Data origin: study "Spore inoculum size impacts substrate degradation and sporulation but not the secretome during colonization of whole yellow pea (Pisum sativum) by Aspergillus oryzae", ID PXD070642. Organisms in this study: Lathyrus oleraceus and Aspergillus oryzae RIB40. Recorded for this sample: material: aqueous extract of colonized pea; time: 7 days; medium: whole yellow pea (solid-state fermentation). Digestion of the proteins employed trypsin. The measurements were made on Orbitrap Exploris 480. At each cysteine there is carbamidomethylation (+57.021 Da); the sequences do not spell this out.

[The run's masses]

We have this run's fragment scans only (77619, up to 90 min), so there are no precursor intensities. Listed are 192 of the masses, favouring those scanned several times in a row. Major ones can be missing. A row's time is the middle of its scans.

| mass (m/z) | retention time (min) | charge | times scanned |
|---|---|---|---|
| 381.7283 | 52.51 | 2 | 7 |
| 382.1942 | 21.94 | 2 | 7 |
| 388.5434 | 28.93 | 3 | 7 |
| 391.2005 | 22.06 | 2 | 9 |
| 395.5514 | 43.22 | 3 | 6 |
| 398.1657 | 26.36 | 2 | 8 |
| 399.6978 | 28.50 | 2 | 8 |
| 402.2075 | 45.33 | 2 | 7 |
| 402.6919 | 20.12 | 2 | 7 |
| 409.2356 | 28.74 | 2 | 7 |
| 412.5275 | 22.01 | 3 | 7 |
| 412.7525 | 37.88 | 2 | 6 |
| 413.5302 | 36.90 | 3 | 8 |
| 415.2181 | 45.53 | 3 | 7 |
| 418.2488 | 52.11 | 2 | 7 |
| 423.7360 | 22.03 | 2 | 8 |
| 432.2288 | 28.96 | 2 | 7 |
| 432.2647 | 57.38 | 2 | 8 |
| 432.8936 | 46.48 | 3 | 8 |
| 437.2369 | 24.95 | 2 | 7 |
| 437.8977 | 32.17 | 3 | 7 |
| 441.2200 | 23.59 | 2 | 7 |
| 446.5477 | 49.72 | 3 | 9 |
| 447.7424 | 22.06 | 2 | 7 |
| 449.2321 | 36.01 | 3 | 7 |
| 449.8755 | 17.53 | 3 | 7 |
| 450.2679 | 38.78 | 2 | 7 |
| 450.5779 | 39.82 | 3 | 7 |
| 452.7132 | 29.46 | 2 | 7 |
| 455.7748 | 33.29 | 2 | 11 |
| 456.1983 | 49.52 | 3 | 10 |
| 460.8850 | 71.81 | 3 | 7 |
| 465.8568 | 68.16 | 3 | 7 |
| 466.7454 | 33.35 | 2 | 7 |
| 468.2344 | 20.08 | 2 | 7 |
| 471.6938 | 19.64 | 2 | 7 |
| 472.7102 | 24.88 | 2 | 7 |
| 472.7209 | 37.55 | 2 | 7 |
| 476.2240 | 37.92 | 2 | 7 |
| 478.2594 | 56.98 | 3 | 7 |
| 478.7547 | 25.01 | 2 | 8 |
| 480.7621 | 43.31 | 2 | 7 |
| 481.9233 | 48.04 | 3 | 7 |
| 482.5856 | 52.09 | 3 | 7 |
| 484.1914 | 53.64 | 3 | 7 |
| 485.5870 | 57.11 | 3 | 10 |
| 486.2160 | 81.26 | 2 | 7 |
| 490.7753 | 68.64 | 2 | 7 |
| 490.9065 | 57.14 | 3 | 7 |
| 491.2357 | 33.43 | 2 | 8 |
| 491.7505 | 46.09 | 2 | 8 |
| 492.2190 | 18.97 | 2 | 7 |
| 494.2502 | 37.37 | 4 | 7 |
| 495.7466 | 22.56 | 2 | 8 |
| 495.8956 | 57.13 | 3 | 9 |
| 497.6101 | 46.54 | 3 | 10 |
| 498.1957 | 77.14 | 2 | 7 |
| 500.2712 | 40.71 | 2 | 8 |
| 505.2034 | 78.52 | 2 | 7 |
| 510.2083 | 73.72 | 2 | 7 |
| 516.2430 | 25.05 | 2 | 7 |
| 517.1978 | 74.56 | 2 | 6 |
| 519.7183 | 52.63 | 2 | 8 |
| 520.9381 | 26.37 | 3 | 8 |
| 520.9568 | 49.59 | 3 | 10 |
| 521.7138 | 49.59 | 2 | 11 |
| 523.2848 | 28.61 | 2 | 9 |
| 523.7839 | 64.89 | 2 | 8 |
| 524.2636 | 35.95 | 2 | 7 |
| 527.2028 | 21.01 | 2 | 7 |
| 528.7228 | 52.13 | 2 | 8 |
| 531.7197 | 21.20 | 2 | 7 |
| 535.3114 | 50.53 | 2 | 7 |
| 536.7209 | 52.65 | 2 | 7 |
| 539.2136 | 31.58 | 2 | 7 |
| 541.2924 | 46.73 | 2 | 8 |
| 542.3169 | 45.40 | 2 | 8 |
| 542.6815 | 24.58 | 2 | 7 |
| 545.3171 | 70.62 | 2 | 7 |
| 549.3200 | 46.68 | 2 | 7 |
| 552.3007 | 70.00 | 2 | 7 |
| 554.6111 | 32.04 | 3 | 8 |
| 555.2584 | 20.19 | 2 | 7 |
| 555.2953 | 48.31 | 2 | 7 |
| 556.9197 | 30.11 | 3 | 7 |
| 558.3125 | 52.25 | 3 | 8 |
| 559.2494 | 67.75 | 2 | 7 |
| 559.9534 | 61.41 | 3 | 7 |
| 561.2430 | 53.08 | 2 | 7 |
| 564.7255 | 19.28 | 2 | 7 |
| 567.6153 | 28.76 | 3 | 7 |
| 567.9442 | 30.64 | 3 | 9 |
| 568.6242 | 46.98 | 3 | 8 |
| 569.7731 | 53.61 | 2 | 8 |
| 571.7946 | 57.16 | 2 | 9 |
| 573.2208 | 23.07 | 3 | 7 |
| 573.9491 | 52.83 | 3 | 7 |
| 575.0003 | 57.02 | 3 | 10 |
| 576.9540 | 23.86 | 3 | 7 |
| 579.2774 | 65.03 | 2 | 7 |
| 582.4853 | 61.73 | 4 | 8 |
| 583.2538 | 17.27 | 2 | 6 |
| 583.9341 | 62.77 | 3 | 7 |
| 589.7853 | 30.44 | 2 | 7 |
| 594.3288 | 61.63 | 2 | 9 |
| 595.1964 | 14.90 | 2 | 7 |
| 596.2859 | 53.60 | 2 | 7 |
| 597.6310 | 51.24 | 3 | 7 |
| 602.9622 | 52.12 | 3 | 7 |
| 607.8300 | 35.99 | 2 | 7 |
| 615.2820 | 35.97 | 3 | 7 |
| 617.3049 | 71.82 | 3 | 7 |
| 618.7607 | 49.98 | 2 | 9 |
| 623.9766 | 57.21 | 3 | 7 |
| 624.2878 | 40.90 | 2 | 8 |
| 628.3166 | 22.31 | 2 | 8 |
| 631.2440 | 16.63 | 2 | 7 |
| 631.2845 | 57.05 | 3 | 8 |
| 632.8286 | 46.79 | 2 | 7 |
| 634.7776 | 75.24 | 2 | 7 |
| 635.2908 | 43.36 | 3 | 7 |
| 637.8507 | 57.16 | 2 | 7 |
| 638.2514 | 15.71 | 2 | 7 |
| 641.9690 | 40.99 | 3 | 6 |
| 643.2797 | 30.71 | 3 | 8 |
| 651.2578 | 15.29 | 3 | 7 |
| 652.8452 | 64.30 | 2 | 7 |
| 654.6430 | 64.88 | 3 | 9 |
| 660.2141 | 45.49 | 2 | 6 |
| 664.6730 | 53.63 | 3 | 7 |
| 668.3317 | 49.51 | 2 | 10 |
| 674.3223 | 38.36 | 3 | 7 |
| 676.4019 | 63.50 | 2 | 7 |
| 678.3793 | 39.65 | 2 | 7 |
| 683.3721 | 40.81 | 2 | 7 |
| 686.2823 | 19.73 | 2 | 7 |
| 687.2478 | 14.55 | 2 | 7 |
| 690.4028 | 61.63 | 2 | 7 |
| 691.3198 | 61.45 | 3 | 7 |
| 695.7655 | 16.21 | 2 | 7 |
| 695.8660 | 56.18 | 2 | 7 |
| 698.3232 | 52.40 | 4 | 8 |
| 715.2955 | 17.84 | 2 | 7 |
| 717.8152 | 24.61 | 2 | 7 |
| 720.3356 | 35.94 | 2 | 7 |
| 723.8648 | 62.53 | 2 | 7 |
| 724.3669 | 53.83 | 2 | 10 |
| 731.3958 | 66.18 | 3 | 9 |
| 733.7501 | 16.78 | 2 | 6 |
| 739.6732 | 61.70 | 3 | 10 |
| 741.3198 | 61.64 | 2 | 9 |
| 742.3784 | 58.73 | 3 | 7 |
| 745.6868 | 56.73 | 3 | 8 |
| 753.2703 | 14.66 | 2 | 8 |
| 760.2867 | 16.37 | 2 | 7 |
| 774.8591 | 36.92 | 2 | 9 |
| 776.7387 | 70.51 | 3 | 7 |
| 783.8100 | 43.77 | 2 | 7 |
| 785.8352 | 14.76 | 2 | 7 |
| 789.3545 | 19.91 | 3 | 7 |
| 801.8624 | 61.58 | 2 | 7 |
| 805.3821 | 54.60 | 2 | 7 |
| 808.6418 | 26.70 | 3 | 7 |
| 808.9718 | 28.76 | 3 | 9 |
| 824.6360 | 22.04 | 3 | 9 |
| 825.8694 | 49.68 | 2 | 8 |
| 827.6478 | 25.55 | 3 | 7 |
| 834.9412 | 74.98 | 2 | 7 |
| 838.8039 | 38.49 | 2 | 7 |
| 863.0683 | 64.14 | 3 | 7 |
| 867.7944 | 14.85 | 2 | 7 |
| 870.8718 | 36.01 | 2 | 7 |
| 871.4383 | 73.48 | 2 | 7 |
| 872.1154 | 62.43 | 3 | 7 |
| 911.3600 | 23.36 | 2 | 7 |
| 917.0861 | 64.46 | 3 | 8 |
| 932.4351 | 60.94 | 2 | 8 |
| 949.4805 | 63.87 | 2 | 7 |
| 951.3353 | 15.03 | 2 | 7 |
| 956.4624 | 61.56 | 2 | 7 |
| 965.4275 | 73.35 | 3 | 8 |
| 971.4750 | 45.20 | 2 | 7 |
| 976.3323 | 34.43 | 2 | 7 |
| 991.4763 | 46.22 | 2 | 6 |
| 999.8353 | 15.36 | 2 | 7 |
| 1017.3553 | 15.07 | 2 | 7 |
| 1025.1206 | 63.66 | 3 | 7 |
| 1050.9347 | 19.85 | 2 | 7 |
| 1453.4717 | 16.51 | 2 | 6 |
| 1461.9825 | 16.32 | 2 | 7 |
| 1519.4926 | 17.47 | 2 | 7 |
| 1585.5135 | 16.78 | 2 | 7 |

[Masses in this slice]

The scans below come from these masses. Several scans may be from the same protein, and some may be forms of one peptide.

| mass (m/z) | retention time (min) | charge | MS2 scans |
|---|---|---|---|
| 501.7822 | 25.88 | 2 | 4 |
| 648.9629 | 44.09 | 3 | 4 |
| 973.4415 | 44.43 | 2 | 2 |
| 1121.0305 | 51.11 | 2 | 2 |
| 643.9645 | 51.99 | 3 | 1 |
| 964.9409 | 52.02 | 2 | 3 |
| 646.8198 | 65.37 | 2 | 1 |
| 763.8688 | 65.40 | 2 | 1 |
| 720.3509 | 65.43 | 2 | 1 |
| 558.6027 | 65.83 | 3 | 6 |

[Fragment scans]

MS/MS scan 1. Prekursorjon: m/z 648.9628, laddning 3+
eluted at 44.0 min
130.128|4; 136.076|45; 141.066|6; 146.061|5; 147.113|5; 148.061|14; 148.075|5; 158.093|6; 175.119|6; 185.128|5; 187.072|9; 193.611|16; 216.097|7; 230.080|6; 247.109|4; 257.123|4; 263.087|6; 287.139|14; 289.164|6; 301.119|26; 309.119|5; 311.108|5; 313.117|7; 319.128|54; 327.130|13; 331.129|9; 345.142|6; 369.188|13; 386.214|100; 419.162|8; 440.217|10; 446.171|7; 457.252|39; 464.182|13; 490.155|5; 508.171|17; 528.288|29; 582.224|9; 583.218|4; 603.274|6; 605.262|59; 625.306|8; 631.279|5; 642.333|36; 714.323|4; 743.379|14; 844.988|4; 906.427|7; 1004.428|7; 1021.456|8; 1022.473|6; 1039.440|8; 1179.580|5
Proposed peptide: ADGTIYM(+15.99)GVDYTNAAPGGR (99%)
From: endo-1,3(4)-beta-glucanase (AO090003000825, Q2UKF8)
Peak assignments:
- imm. Y, 136.076
- y1-NH3+, 158.093
- y1+, 175.119
- b2+, 187.072
- y4++, 193.611
- a3+, 216.097
- internal NAA, 257.123
- y3+, 289.164
- internal YM(+15.99), 311.108
- b4-H2O+, 327.130
- b4+, 345.142
- y4-NH3+, 369.188
- y4+, 386.214
- internal M(+15.99)GVD, 419.162
- b5-H2O+, 440.217
- y5+, 457.252
- y6+, 528.288
- b6-H2O+, 603.274
- y7-NH3+, 625.306
- y7+, 642.333
- y8+, 743.379
- b10+, 1039.440

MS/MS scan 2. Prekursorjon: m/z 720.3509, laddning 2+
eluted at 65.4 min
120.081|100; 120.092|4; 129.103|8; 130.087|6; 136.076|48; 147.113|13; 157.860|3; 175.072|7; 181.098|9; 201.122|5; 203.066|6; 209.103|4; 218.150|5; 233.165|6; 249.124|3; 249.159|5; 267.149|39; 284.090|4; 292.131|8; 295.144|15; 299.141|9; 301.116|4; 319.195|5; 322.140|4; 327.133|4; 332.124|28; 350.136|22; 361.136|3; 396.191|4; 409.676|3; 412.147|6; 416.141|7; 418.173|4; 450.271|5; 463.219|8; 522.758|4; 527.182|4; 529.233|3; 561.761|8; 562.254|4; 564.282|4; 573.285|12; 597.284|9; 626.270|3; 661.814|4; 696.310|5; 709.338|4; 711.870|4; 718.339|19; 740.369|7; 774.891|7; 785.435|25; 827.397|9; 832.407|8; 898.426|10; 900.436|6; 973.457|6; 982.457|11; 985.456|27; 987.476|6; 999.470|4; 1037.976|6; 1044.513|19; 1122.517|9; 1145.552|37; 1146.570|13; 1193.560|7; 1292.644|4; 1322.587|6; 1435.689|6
Proposed peptide: FFTGSDPTHGFVK (99%)
From: endo-1,3(4)-beta-glucanase (AO090003000825, Q2UKF8)
Peak assignments:
- imm. F, 120.081
- y1-H2O+, 129.103
- y1-NH3+, 130.087
- y1+, 147.113
- a2+, 267.149
- b2+, 295.144
- internal TGSD, 361.136
- b3+, 396.191
- y4+, 450.271
- y10++, 522.758
- y11-H2O++, 564.282
- y11++, 573.285
- y7+, 785.435
- y9+, 987.476
- y10+, 1044.513
- y11+, 1145.552
- y12+, 1292.644

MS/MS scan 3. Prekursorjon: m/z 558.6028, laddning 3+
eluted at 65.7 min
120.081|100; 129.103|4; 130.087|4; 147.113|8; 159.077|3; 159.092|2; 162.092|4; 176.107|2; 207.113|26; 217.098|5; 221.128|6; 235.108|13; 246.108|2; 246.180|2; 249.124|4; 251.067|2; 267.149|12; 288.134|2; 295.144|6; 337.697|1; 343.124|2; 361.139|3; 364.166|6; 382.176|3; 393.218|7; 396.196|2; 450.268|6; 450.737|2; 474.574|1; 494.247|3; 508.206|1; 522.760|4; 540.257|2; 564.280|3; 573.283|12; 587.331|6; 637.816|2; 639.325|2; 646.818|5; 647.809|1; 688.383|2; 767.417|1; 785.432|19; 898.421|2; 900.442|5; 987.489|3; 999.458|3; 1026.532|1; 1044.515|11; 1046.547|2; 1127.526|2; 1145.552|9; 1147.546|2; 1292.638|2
Compared with scan 2, the neutral mass is about 234.10 Da heavier. Recurring here: scan 2's y4+, y7+, y9+, y10+, y10++, y11+, y11++ and y12+.
Proposed peptide: FSFFTGSDPTHGFVK (99%)
From: endo-1,3(4)-beta-glucanase (AO090003000825, Q2UKF8)
Peak assignments:
- imm. F, 120.081
- y1-H2O+, 129.103
- y1-NH3+, 130.087
- y1+, 147.113
- internal TG, 159.077
- a2+, 207.113
- b2-H2O+, 217.098
- internal FT-CO, 221.128
- b2+, 235.108
- internal TGS, 246.108
- y2+, 246.180
- internal FT, 249.124
- internal FF-CO, 267.149
- internal FF, 295.144
- internal TGSD, 361.139
- b3-H2O+, 364.166
- b3+, 382.176
- y7++, 393.218
- y4+, 450.268
- y8++, 450.737
- y9++, 494.247
- y10++, 522.760
- internal PTHGF, 540.257
- y11-H2O++, 564.280
- y11++, 573.283
- y5+, 587.331
- y12-H2O++, 637.816
- internal PTHGFV, 639.325
- y12++, 646.818
- y6+, 688.383
- y7-H2O+, 767.417
- y7+, 785.432
- y8+, 900.442
- y9+, 987.489
- y10+, 1044.515
- y11+, 1145.552
- y12+, 1292.638

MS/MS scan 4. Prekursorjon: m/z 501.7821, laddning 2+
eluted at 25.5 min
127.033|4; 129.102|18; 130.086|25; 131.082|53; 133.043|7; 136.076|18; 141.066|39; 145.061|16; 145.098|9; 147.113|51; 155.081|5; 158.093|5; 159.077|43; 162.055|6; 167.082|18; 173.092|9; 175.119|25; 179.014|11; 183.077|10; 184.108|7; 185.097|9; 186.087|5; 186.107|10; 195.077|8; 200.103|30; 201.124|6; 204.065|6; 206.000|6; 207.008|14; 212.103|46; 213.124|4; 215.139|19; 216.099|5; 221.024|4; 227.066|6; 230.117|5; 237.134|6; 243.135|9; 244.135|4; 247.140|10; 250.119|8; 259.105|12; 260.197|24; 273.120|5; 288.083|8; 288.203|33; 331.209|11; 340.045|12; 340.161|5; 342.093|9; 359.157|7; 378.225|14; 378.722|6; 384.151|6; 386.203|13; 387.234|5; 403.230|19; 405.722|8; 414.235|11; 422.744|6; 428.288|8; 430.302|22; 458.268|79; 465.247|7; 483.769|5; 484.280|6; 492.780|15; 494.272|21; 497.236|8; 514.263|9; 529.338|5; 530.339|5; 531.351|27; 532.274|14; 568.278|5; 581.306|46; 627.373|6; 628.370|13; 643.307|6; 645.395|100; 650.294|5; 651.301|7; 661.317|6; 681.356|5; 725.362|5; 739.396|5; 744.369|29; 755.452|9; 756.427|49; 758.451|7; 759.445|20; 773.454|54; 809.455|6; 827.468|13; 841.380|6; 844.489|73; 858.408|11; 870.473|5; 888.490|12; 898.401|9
Proposed peptide: GTAQNTGLIK (99%)
From: endo-1,3(4)-beta-glucanase (AO090003000825, Q2UKF8)
Peak assignments:
- y1-H2O+, 129.102
- y1-NH3+, 130.086
- a2+, 131.082
- b2-H2O+, 141.066
- internal TA-CO, 145.098
- y1+, 147.113
- internal TA-H2O, 155.081
- b2+, 159.077
- internal TA, 173.092
- internal AQ, 200.103
- b3-H2O+, 212.103
- internal NT, 216.099
- b3+, 230.117
- y2+, 260.197
- internal NTG, 273.120
- b4-H2O+, 340.161
- y7-H2O++, 378.225
- y7-NH3++, 378.722
- internal NTGL, 386.203
- y7++, 387.234
- y8-NH3++, 414.235
- y8++, 422.744
- y4+, 430.302
- prec-H2O++, 492.780
- y5+, 531.351
- y6-NH3+, 628.370
- y6+, 645.395
- b8-H2O+, 725.362
- y7-H2O+, 755.452
- y7-NH3+, 756.427
- y7+, 773.454
- y8-NH3+, 827.468
- y8+, 844.489
Apparently also in the isolation window: SGNYSYGVR (2+, m/z 501.73): b2+ 145.061, y1+ 175.119, b3+ 259.105, y3+ 331.209, y4+ 494.272, y5+ 581.306, y6+ 744.369, y7+ 858.408

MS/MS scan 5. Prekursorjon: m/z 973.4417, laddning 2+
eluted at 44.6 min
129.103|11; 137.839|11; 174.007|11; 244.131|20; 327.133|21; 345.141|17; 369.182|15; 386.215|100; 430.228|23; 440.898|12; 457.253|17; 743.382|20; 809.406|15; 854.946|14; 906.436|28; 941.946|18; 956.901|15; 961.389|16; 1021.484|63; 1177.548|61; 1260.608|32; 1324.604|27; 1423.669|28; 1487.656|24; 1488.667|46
Proposed peptide: ADGTIYM(+15.99)GVDYTNAAPGGR as its M+1 isotope (99%)
From: endo-1,3(4)-beta-glucanase (AO090003000825, Q2UKF8)
Peak assignments:
- b4-H2O+, 327.133
- b4+, 345.141
- y4-NH3+, 369.182
- y4+, 386.215
- y5+, 457.253
- y8+, 743.382
- y9+, 906.436
- y10+, 1021.484
- y12+, 1177.548
- y13+, 1324.604
- y14-CH4SO+, 1423.669
- y14+, 1487.656
- y14+ iso1, 1488.667

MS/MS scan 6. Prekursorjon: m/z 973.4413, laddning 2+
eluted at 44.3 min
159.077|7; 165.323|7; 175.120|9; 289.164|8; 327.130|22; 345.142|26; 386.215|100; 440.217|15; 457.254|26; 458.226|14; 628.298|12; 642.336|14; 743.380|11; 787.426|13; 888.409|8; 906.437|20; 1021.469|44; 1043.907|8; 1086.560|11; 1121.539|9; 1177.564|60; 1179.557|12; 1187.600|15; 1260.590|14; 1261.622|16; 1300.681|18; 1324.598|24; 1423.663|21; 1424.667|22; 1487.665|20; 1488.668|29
Proposed peptide: ADGTIYM(+15.99)GVDYTNAAPGGR as its M+1 isotope (99%)
From: endo-1,3(4)-beta-glucanase (AO090003000825, Q2UKF8)
Peak assignments:
- a2+, 159.077
- y1+, 175.120
- y3+, 289.164
- b4-H2O+, 327.130
- b4+, 345.142
- y4+, 386.215
- b5-H2O+, 440.217
- y5+, 457.254
- b5+, 458.226
- y7+, 642.336
- y8+, 743.380
- y9+, 906.437
- y10+, 1021.469
- y12+, 1177.564
- y13+, 1324.598
- y14-CH4SO+, 1423.663
- y14-CH4SO+ iso1, 1424.667
- y14+, 1487.665
- y14+ iso1, 1488.668

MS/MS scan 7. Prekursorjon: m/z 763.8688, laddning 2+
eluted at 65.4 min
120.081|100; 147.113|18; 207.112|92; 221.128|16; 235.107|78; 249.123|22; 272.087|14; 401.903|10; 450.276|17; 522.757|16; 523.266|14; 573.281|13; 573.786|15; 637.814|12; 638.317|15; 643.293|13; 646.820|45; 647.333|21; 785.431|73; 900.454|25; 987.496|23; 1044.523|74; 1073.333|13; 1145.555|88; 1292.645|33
Compared with scan 2, this peptide measures about 87.04 Da heavier. Recurring here: that scan's y4+, y7+, y9+, y10+, y10++, y11+, y11++ and y12+.
Proposed peptide: SFFTGSDPTHGFVK (99%)
From: endo-1,3(4)-beta-glucanase (AO090003000825, Q2UKF8)
Peak assignments:
- imm. F, 120.081
- y1+, 147.113
- a2+, 207.112
- internal FT-CO, 221.128
- b2+, 235.107
- internal FT, 249.123
- y4+, 450.276
- y10++, 522.757
- y11++, 573.281
- y11++ iso1, 573.786
- y12-H2O++, 637.814
- y12-H2O++ iso1, 638.317
- y12++, 646.820
- y7+, 785.431
- y8+, 900.454
- y9+, 987.496
- y10+, 1044.523
- y11+, 1145.555
- y12+, 1292.645

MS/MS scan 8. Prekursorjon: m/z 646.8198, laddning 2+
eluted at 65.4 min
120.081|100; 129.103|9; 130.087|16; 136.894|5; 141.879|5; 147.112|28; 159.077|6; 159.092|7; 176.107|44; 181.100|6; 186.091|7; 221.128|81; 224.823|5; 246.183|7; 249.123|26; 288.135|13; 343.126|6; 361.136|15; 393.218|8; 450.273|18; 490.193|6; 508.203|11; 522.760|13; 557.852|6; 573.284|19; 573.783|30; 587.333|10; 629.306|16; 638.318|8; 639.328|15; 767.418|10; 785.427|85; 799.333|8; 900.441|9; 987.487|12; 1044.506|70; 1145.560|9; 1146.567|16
Relative to scan 2, this peptide measures about 147.06 Da lighter. Recurring here: that scan's y1+, y4+, y7+, y9+, y10+, y10++, y11+ and y11++. Moved by the same mass: scan 2's b3+ to 249.123 (b2+ here).
Proposed peptide: FTGSDPTHGFVK (99%)
From: endo-1,3(4)-beta-glucanase (AO090003000825, Q2UKF8)
Peak assignments:
- imm. F, 120.081
- y1-H2O+, 129.103
- y1-NH3+, 130.087
- y1+, 147.112
- internal TG, 159.077
- a2+, 221.128
- y2+, 246.183
- b2+, 249.123
- b3-H2O+, 288.135
- internal TGSD, 361.136
- y7++, 393.218
- y4+, 450.273
- b5-H2O+, 490.193
- b5+, 508.203
- y10++, 522.760
- y11++, 573.284
- y5+, 587.333
- internal PTHGFV, 639.328
- y7-H2O+, 767.418
- y7+, 785.427
- y8+, 900.441
- y9+, 987.487
- y10+, 1044.506
- y11+, 1145.560

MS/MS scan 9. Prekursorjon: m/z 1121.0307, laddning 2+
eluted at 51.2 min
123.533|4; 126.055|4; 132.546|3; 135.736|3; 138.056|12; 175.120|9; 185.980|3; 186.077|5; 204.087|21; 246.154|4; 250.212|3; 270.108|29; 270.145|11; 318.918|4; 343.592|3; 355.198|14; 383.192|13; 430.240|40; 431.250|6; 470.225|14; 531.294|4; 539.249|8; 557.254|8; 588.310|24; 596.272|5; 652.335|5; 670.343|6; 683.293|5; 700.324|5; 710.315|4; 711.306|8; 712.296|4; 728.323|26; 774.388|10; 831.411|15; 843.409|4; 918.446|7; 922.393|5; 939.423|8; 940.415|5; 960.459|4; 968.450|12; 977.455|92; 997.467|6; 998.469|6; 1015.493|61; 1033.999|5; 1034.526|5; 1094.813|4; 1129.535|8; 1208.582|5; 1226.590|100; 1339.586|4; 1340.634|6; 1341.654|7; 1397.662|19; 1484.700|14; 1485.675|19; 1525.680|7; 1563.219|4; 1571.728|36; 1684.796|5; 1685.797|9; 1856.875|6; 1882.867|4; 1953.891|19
Proposed peptide: SSIPGDISSGNPNPSGWGTPSAR (99%)
From: endo-1,3(4)-beta-glucanase (AO090003000825, Q2UKF8)
Peak assignments:
- y1+, 175.120
- y2+, 246.154
- internal PGD, 270.108
- b3-H2O+, 270.145
- internal SIPG, 355.198
- internal IPGD, 383.192
- y4+, 430.240
- internal PGDIS, 470.225
- y5+, 531.294
- b6-H2O+, 539.249
- b6+, 557.254
- y6+, 588.310
- b7-H2O+, 652.335
- b7+, 670.343
- y7+, 774.388
- y8+, 831.411
- y9+, 918.446
- y20-H2O++, 968.450
- y20++, 977.455
- b11-H2O+, 997.467
- y10-NH3+, 998.469
- y10+, 1015.493
- y21++, 1033.999
- y11+, 1129.535
- y12-H2O+, 1208.582
- y12+, 1226.590
- y13+, 1340.634
- y14+, 1397.662
- y15+, 1484.700
- y16+, 1571.728
- y17+, 1684.796
- y17+ iso1, 1685.797
- y19+, 1856.875
- y20+, 1953.891

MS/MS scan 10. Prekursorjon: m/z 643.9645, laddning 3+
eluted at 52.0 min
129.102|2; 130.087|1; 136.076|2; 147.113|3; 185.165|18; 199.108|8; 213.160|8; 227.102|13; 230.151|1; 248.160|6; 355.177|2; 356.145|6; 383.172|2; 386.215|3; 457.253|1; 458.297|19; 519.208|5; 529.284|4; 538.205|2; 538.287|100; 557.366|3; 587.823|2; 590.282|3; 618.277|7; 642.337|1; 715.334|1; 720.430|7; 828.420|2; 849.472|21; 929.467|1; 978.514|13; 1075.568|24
Proposed peptide: ADGTIYMGVDYTNAAPGGR as its M+1 isotope (60%)
From: endo-1,3(4)-beta-glucanase (AO090003000825, Q2UKF8), if the peptide is right
Peak assignments:
- imm. Y, 136.076
- y4+, 386.215
- y5+, 457.253
- y7+, 642.337

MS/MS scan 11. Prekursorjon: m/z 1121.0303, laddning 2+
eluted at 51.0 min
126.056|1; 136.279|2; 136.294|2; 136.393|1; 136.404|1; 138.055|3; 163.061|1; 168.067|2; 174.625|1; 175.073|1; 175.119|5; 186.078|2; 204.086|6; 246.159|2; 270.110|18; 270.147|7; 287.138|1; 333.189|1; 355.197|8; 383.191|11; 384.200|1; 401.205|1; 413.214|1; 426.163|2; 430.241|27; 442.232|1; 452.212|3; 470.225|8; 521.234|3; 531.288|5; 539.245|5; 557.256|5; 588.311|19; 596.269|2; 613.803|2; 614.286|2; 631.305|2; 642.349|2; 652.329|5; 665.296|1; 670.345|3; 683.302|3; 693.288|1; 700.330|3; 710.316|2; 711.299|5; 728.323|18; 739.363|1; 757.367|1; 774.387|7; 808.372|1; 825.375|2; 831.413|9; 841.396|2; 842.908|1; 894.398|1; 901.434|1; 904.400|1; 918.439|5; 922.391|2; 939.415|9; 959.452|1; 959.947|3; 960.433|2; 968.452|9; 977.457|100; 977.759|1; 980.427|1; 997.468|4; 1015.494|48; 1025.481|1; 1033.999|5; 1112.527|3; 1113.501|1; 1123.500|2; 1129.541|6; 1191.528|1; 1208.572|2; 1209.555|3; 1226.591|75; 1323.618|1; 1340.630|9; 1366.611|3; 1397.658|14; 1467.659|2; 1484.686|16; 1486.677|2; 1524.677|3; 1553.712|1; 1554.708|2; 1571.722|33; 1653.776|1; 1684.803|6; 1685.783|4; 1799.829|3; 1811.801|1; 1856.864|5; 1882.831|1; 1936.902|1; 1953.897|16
Same precursor as scan 9 and at about the same time. Shared peaks include scan 9's y14+, y15+, y16+, y17+, y19+, y20+, y20++ and y21++.
Proposed peptide: SSIPGDISSGNPNPSGWGTPSAR (99%)
From: endo-1,3(4)-beta-glucanase (AO090003000825, Q2UKF8)
Peak assignments:
- b2+, 175.073
- y1+, 175.119
- y2+, 246.159
- internal PGD, 270.110
- b3-H2O+, 270.147
- y3+, 333.189
- internal SIPG, 355.197
- internal IPGD, 383.191
- y4-NH3+, 413.214
- y4+, 430.241
- b5+, 442.232
- internal PGDIS, 470.225
- y5+, 531.288
- b6-H2O+, 539.245
- b6+, 557.256
- y6+, 588.311
- y12++, 613.803
- a7+, 642.349
- b7-H2O+, 652.329
- b7+, 670.345
- b8-H2O+, 739.363
- b8+, 757.367
- y7+, 774.387
- y8+, 831.413
- y17++, 842.908
- b10+, 901.434
- y9+, 918.439
- y20-H2O++, 968.452
- y20++, 977.457
- b11-H2O+, 997.468
- y10+, 1015.494
- y21-NH3++, 1025.481
- y21++, 1033.999
- b12+, 1112.527
- y11+, 1129.541
- b13-H2O+, 1208.572
- b13-NH3+, 1209.555
- y12+, 1226.591
- b14+, 1323.618
- y13+, 1340.630
- y14+, 1397.658
- b16+, 1467.659
- y15+, 1484.686
- y16-H2O+, 1553.712
- y16-NH3+, 1554.708
- y16+, 1571.722
- y17+, 1684.803
- y18+, 1799.829
- b19+, 1811.801
- y19+, 1856.864
- y20-NH3+, 1936.902
- y20+, 1953.897

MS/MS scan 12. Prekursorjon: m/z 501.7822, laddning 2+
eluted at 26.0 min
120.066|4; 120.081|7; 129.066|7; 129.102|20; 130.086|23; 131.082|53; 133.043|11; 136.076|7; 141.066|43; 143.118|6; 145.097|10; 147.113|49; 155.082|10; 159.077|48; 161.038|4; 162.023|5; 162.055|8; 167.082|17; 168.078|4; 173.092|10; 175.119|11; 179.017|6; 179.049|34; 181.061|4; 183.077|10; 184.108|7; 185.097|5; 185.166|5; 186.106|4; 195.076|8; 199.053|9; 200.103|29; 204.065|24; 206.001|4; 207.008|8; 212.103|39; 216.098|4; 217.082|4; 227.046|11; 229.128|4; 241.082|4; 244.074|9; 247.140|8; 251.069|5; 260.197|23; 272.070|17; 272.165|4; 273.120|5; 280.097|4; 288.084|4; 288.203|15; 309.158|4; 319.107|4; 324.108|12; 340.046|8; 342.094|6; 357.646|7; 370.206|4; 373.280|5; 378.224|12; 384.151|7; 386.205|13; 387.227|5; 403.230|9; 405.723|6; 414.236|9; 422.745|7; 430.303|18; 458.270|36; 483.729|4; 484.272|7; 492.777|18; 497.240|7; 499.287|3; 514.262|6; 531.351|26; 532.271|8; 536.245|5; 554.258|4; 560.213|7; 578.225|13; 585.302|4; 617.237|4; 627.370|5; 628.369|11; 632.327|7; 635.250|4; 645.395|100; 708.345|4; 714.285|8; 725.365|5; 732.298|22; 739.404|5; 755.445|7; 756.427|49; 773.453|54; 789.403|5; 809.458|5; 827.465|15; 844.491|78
The same precursor as scan 4 and at about the same time. Recurring here: that scan's y2+, y4+, y5+, y6+, y7+, y7++, y8+ and y8++.
Proposed peptide: GTAQNTGLIK (99%)
From: endo-1,3(4)-beta-glucanase (AO090003000825, Q2UKF8)
Peak assignments:
- y1-H2O+, 129.102
- y1-NH3+, 130.086
- a2+, 131.082
- b2-H2O+, 141.066
- internal TA-CO, 145.097
- y1+, 147.113
- internal TA-H2O, 155.082
- b2+, 159.077
- internal TA, 173.092
- internal AQ, 200.103
- b3-H2O+, 212.103
- internal NT, 216.098
- y2+, 260.197
- internal NTG, 273.120
- y3+, 373.280
- y7-H2O++, 378.224
- internal NTGL, 386.205
- y7++, 387.227
- y8-NH3++, 414.236
- y8++, 422.745
- y4+, 430.303
- prec-H2O++, 492.777
- y5+, 531.351
- y6-NH3+, 628.369
- y6+, 645.395
- b8-H2O+, 725.365
- y7-H2O+, 755.445
- y7-NH3+, 756.427
- y7+, 773.453
- y8-NH3+, 827.465
- y8+, 844.491

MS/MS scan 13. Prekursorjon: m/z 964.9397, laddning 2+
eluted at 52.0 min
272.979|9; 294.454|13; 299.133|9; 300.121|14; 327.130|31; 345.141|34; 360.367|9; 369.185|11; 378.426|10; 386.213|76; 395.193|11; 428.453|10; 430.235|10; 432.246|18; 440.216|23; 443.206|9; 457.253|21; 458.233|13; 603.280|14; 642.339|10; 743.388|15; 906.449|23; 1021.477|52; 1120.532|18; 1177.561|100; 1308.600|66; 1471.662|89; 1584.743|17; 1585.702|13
Against scan 1, this peptide measures about 16.00 Da lighter. The peaks in common include that scan's b4+, y4+, y5+, y7+ and y8+.
Proposed peptide: ADGTIYMGVDYTNAAPGGR (99%)
From: endo-1,3(4)-beta-glucanase (AO090003000825, Q2UKF8)
Peak assignments:
- b4-H2O+, 327.130
- b4+, 345.141
- y4-NH3+, 369.185
- y4+, 386.213
- b5-H2O+, 440.216
- y5+, 457.253
- b5+, 458.233
- b6-H2O+, 603.280
- y7+, 642.339
- y8+, 743.388
- y9+, 906.449
- y10+, 1021.477
- y11+, 1120.532
- y12+, 1177.561
- y13+, 1308.600
- y14+, 1471.662
- y15+, 1584.743

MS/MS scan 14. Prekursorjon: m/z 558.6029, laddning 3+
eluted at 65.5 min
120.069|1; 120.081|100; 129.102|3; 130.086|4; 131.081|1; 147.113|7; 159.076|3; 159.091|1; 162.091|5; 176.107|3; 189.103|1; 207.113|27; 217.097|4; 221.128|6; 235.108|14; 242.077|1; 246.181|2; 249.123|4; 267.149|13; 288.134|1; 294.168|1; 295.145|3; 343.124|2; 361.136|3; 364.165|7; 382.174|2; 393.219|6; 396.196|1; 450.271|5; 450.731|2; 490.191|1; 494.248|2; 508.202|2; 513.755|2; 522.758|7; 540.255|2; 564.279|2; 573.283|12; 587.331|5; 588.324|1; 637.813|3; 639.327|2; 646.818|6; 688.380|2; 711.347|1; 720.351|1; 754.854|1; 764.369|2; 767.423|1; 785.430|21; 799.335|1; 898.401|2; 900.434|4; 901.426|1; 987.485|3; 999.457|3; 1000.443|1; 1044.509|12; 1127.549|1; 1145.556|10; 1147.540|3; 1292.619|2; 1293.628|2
The same precursor as scan 3 and at about the same time. Recurring here: that scan's y9+, y9++, y10+, y10++, y11+, y11++, y12+ and y12++.
Proposed peptide: FSFFTGSDPTHGFVK (99%)
From: endo-1,3(4)-beta-glucanase (AO090003000825, Q2UKF8)
Peak assignments:
- imm. F, 120.081
- y1-H2O+, 129.102
- y1-NH3+, 130.086
- internal TG-CO, 131.081
- y1+, 147.113
- internal TG, 159.076
- a2+, 207.113
- b2-H2O+, 217.097
- internal FT-CO, 221.128
- b2+, 235.108
- y2+, 246.181
- internal FT, 249.123
- internal FF-CO, 267.149
- y5++, 294.168
- internal FF, 295.145
- internal TGSD, 361.136
- b3-H2O+, 364.165
- b3+, 382.174
- y7++, 393.219
- y4+, 450.271
- y8++, 450.731
- y9++, 494.248
- y10-H2O++, 513.755
- y10++, 522.758
- internal PTHGF, 540.255
- y11-H2O++, 564.279
- y11++, 573.283
- y5+, 587.331
- y12-H2O++, 637.813
- internal PTHGFV, 639.327
- y12++, 646.818
- y6+, 688.380
- y13-H2O++, 711.347
- y13++, 720.351
- y14-H2O++, 754.854
- y7-H2O+, 767.423
- y7+, 785.430
- y9+, 987.485
- y10+, 1044.509
- y11-H2O+, 1127.549
- y11+, 1145.556
- y12+, 1292.619
- y12+ iso1, 1293.628

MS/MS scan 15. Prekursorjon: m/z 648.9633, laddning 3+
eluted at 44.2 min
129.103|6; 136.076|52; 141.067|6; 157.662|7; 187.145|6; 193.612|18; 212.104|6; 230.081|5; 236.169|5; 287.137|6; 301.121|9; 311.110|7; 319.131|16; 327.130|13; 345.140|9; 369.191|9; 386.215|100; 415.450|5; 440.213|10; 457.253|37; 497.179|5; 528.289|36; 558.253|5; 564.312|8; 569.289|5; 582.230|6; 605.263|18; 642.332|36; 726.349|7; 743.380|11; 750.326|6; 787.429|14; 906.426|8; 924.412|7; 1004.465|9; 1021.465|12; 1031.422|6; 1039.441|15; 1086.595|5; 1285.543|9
The same precursor as scan 1 and at about the same time. Shared peaks include that scan's b4+, b10+, y4+, y4++, y5+, y6+, y7+ and y8+.
Proposed peptide: ADGTIYM(+15.99)GVDYTNAAPGGR (90%)
From: endo-1,3(4)-beta-glucanase (AO090003000825, Q2UKF8)
Peak assignments:
- imm. Y, 136.076
- y4++, 193.612
- internal PGG, 212.104
- internal TNA, 287.137
- b4-H2O+, 327.130
- b4+, 345.140
- y4-NH3+, 369.191
- y4+, 386.215
- b5-H2O+, 440.213
- y5+, 457.253
- y6+, 528.289
- y7+, 642.332
- y8-NH3+, 726.349
- y8+, 743.380
- b9+, 924.412
- y10+, 1021.465
- b10+, 1039.441
- b12-H2O+, 1285.543

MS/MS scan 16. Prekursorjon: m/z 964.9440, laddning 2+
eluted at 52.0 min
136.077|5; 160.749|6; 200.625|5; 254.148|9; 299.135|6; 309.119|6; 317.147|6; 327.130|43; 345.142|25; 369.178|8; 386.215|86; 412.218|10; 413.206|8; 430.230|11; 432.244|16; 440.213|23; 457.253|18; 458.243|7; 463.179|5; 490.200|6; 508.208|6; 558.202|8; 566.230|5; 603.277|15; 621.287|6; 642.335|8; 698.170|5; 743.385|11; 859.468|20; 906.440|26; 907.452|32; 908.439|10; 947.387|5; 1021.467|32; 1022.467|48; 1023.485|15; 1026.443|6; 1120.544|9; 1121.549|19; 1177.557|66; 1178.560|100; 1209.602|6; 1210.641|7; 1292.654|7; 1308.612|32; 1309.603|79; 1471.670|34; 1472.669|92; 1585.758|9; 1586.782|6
Same precursor as scan 13 and at about the same time. Shared peaks include scan 13's y7+, y8+, y9+, y10+, y11+, y12+, y13+ and y14+.
Proposed peptide: ADGTIYMGVDYTNAAPGGR (99%)
From: endo-1,3(4)-beta-glucanase (AO090003000825, Q2UKF8)
Peak assignments:
- imm. Y, 136.077
- a4+, 317.147
- b4-H2O+, 327.130
- b4+, 345.142
- y4+, 386.215
- b5-H2O+, 440.213
- y5+, 457.253
- b6-H2O+, 603.277
- b6+, 621.287
- y7+, 642.335
- y8+, 743.385
- y9+, 906.440
- y10+, 1021.467
- y11+, 1120.544
- y12+, 1177.557
- y13+, 1308.612
- y14+, 1471.670

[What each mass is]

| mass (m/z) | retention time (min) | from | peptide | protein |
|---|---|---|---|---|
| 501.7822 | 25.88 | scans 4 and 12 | GTAQNTGLIK | endo-1,3(4)-beta-glucanase (Q2UKF8) |
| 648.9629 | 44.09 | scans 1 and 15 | ADGTIYM(+15.99)GVDYTNAAPGGR | endo-1,3(4)-beta-glucanase (Q2UKF8) |
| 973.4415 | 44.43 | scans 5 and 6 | ADGTIYM(+15.99)GVDYTNAAPGGR as its M+1 isotope | endo-1,3(4)-beta-glucanase (Q2UKF8) |
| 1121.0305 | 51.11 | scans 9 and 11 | SSIPGDISSGNPNPSGWGTPSAR | endo-1,3(4)-beta-glucanase (Q2UKF8) |
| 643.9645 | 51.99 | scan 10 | ADGTIYMGVDYTNAAPGGR as its M+1 isotope (uncertain) | endo-1,3(4)-beta-glucanase (Q2UKF8), if the peptide is right |
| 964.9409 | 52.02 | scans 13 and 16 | ADGTIYMGVDYTNAAPGGR | endo-1,3(4)-beta-glucanase (Q2UKF8) |
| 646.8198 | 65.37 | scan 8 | FTGSDPTHGFVK | endo-1,3(4)-beta-glucanase (Q2UKF8) |
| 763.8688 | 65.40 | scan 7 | SFFTGSDPTHGFVK | endo-1,3(4)-beta-glucanase (Q2UKF8) |
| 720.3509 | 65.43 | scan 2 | FFTGSDPTHGFVK | endo-1,3(4)-beta-glucanase (Q2UKF8) |
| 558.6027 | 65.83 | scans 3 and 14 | FSFFTGSDPTHGFVK | endo-1,3(4)-beta-glucanase (Q2UKF8) |

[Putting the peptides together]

- Scans 1, 2, 3, 4, 5, 6, 7, 8, 9, 11, 12, 13, 14, 15 and 16: 7 peptides of endo-1,3(4)-beta-glucanase (AO090003000825, Q2UKF8). These scans cover residues 162-176, 181-209 and 346-368 of its 469 residues. Scan 10 may belong here too.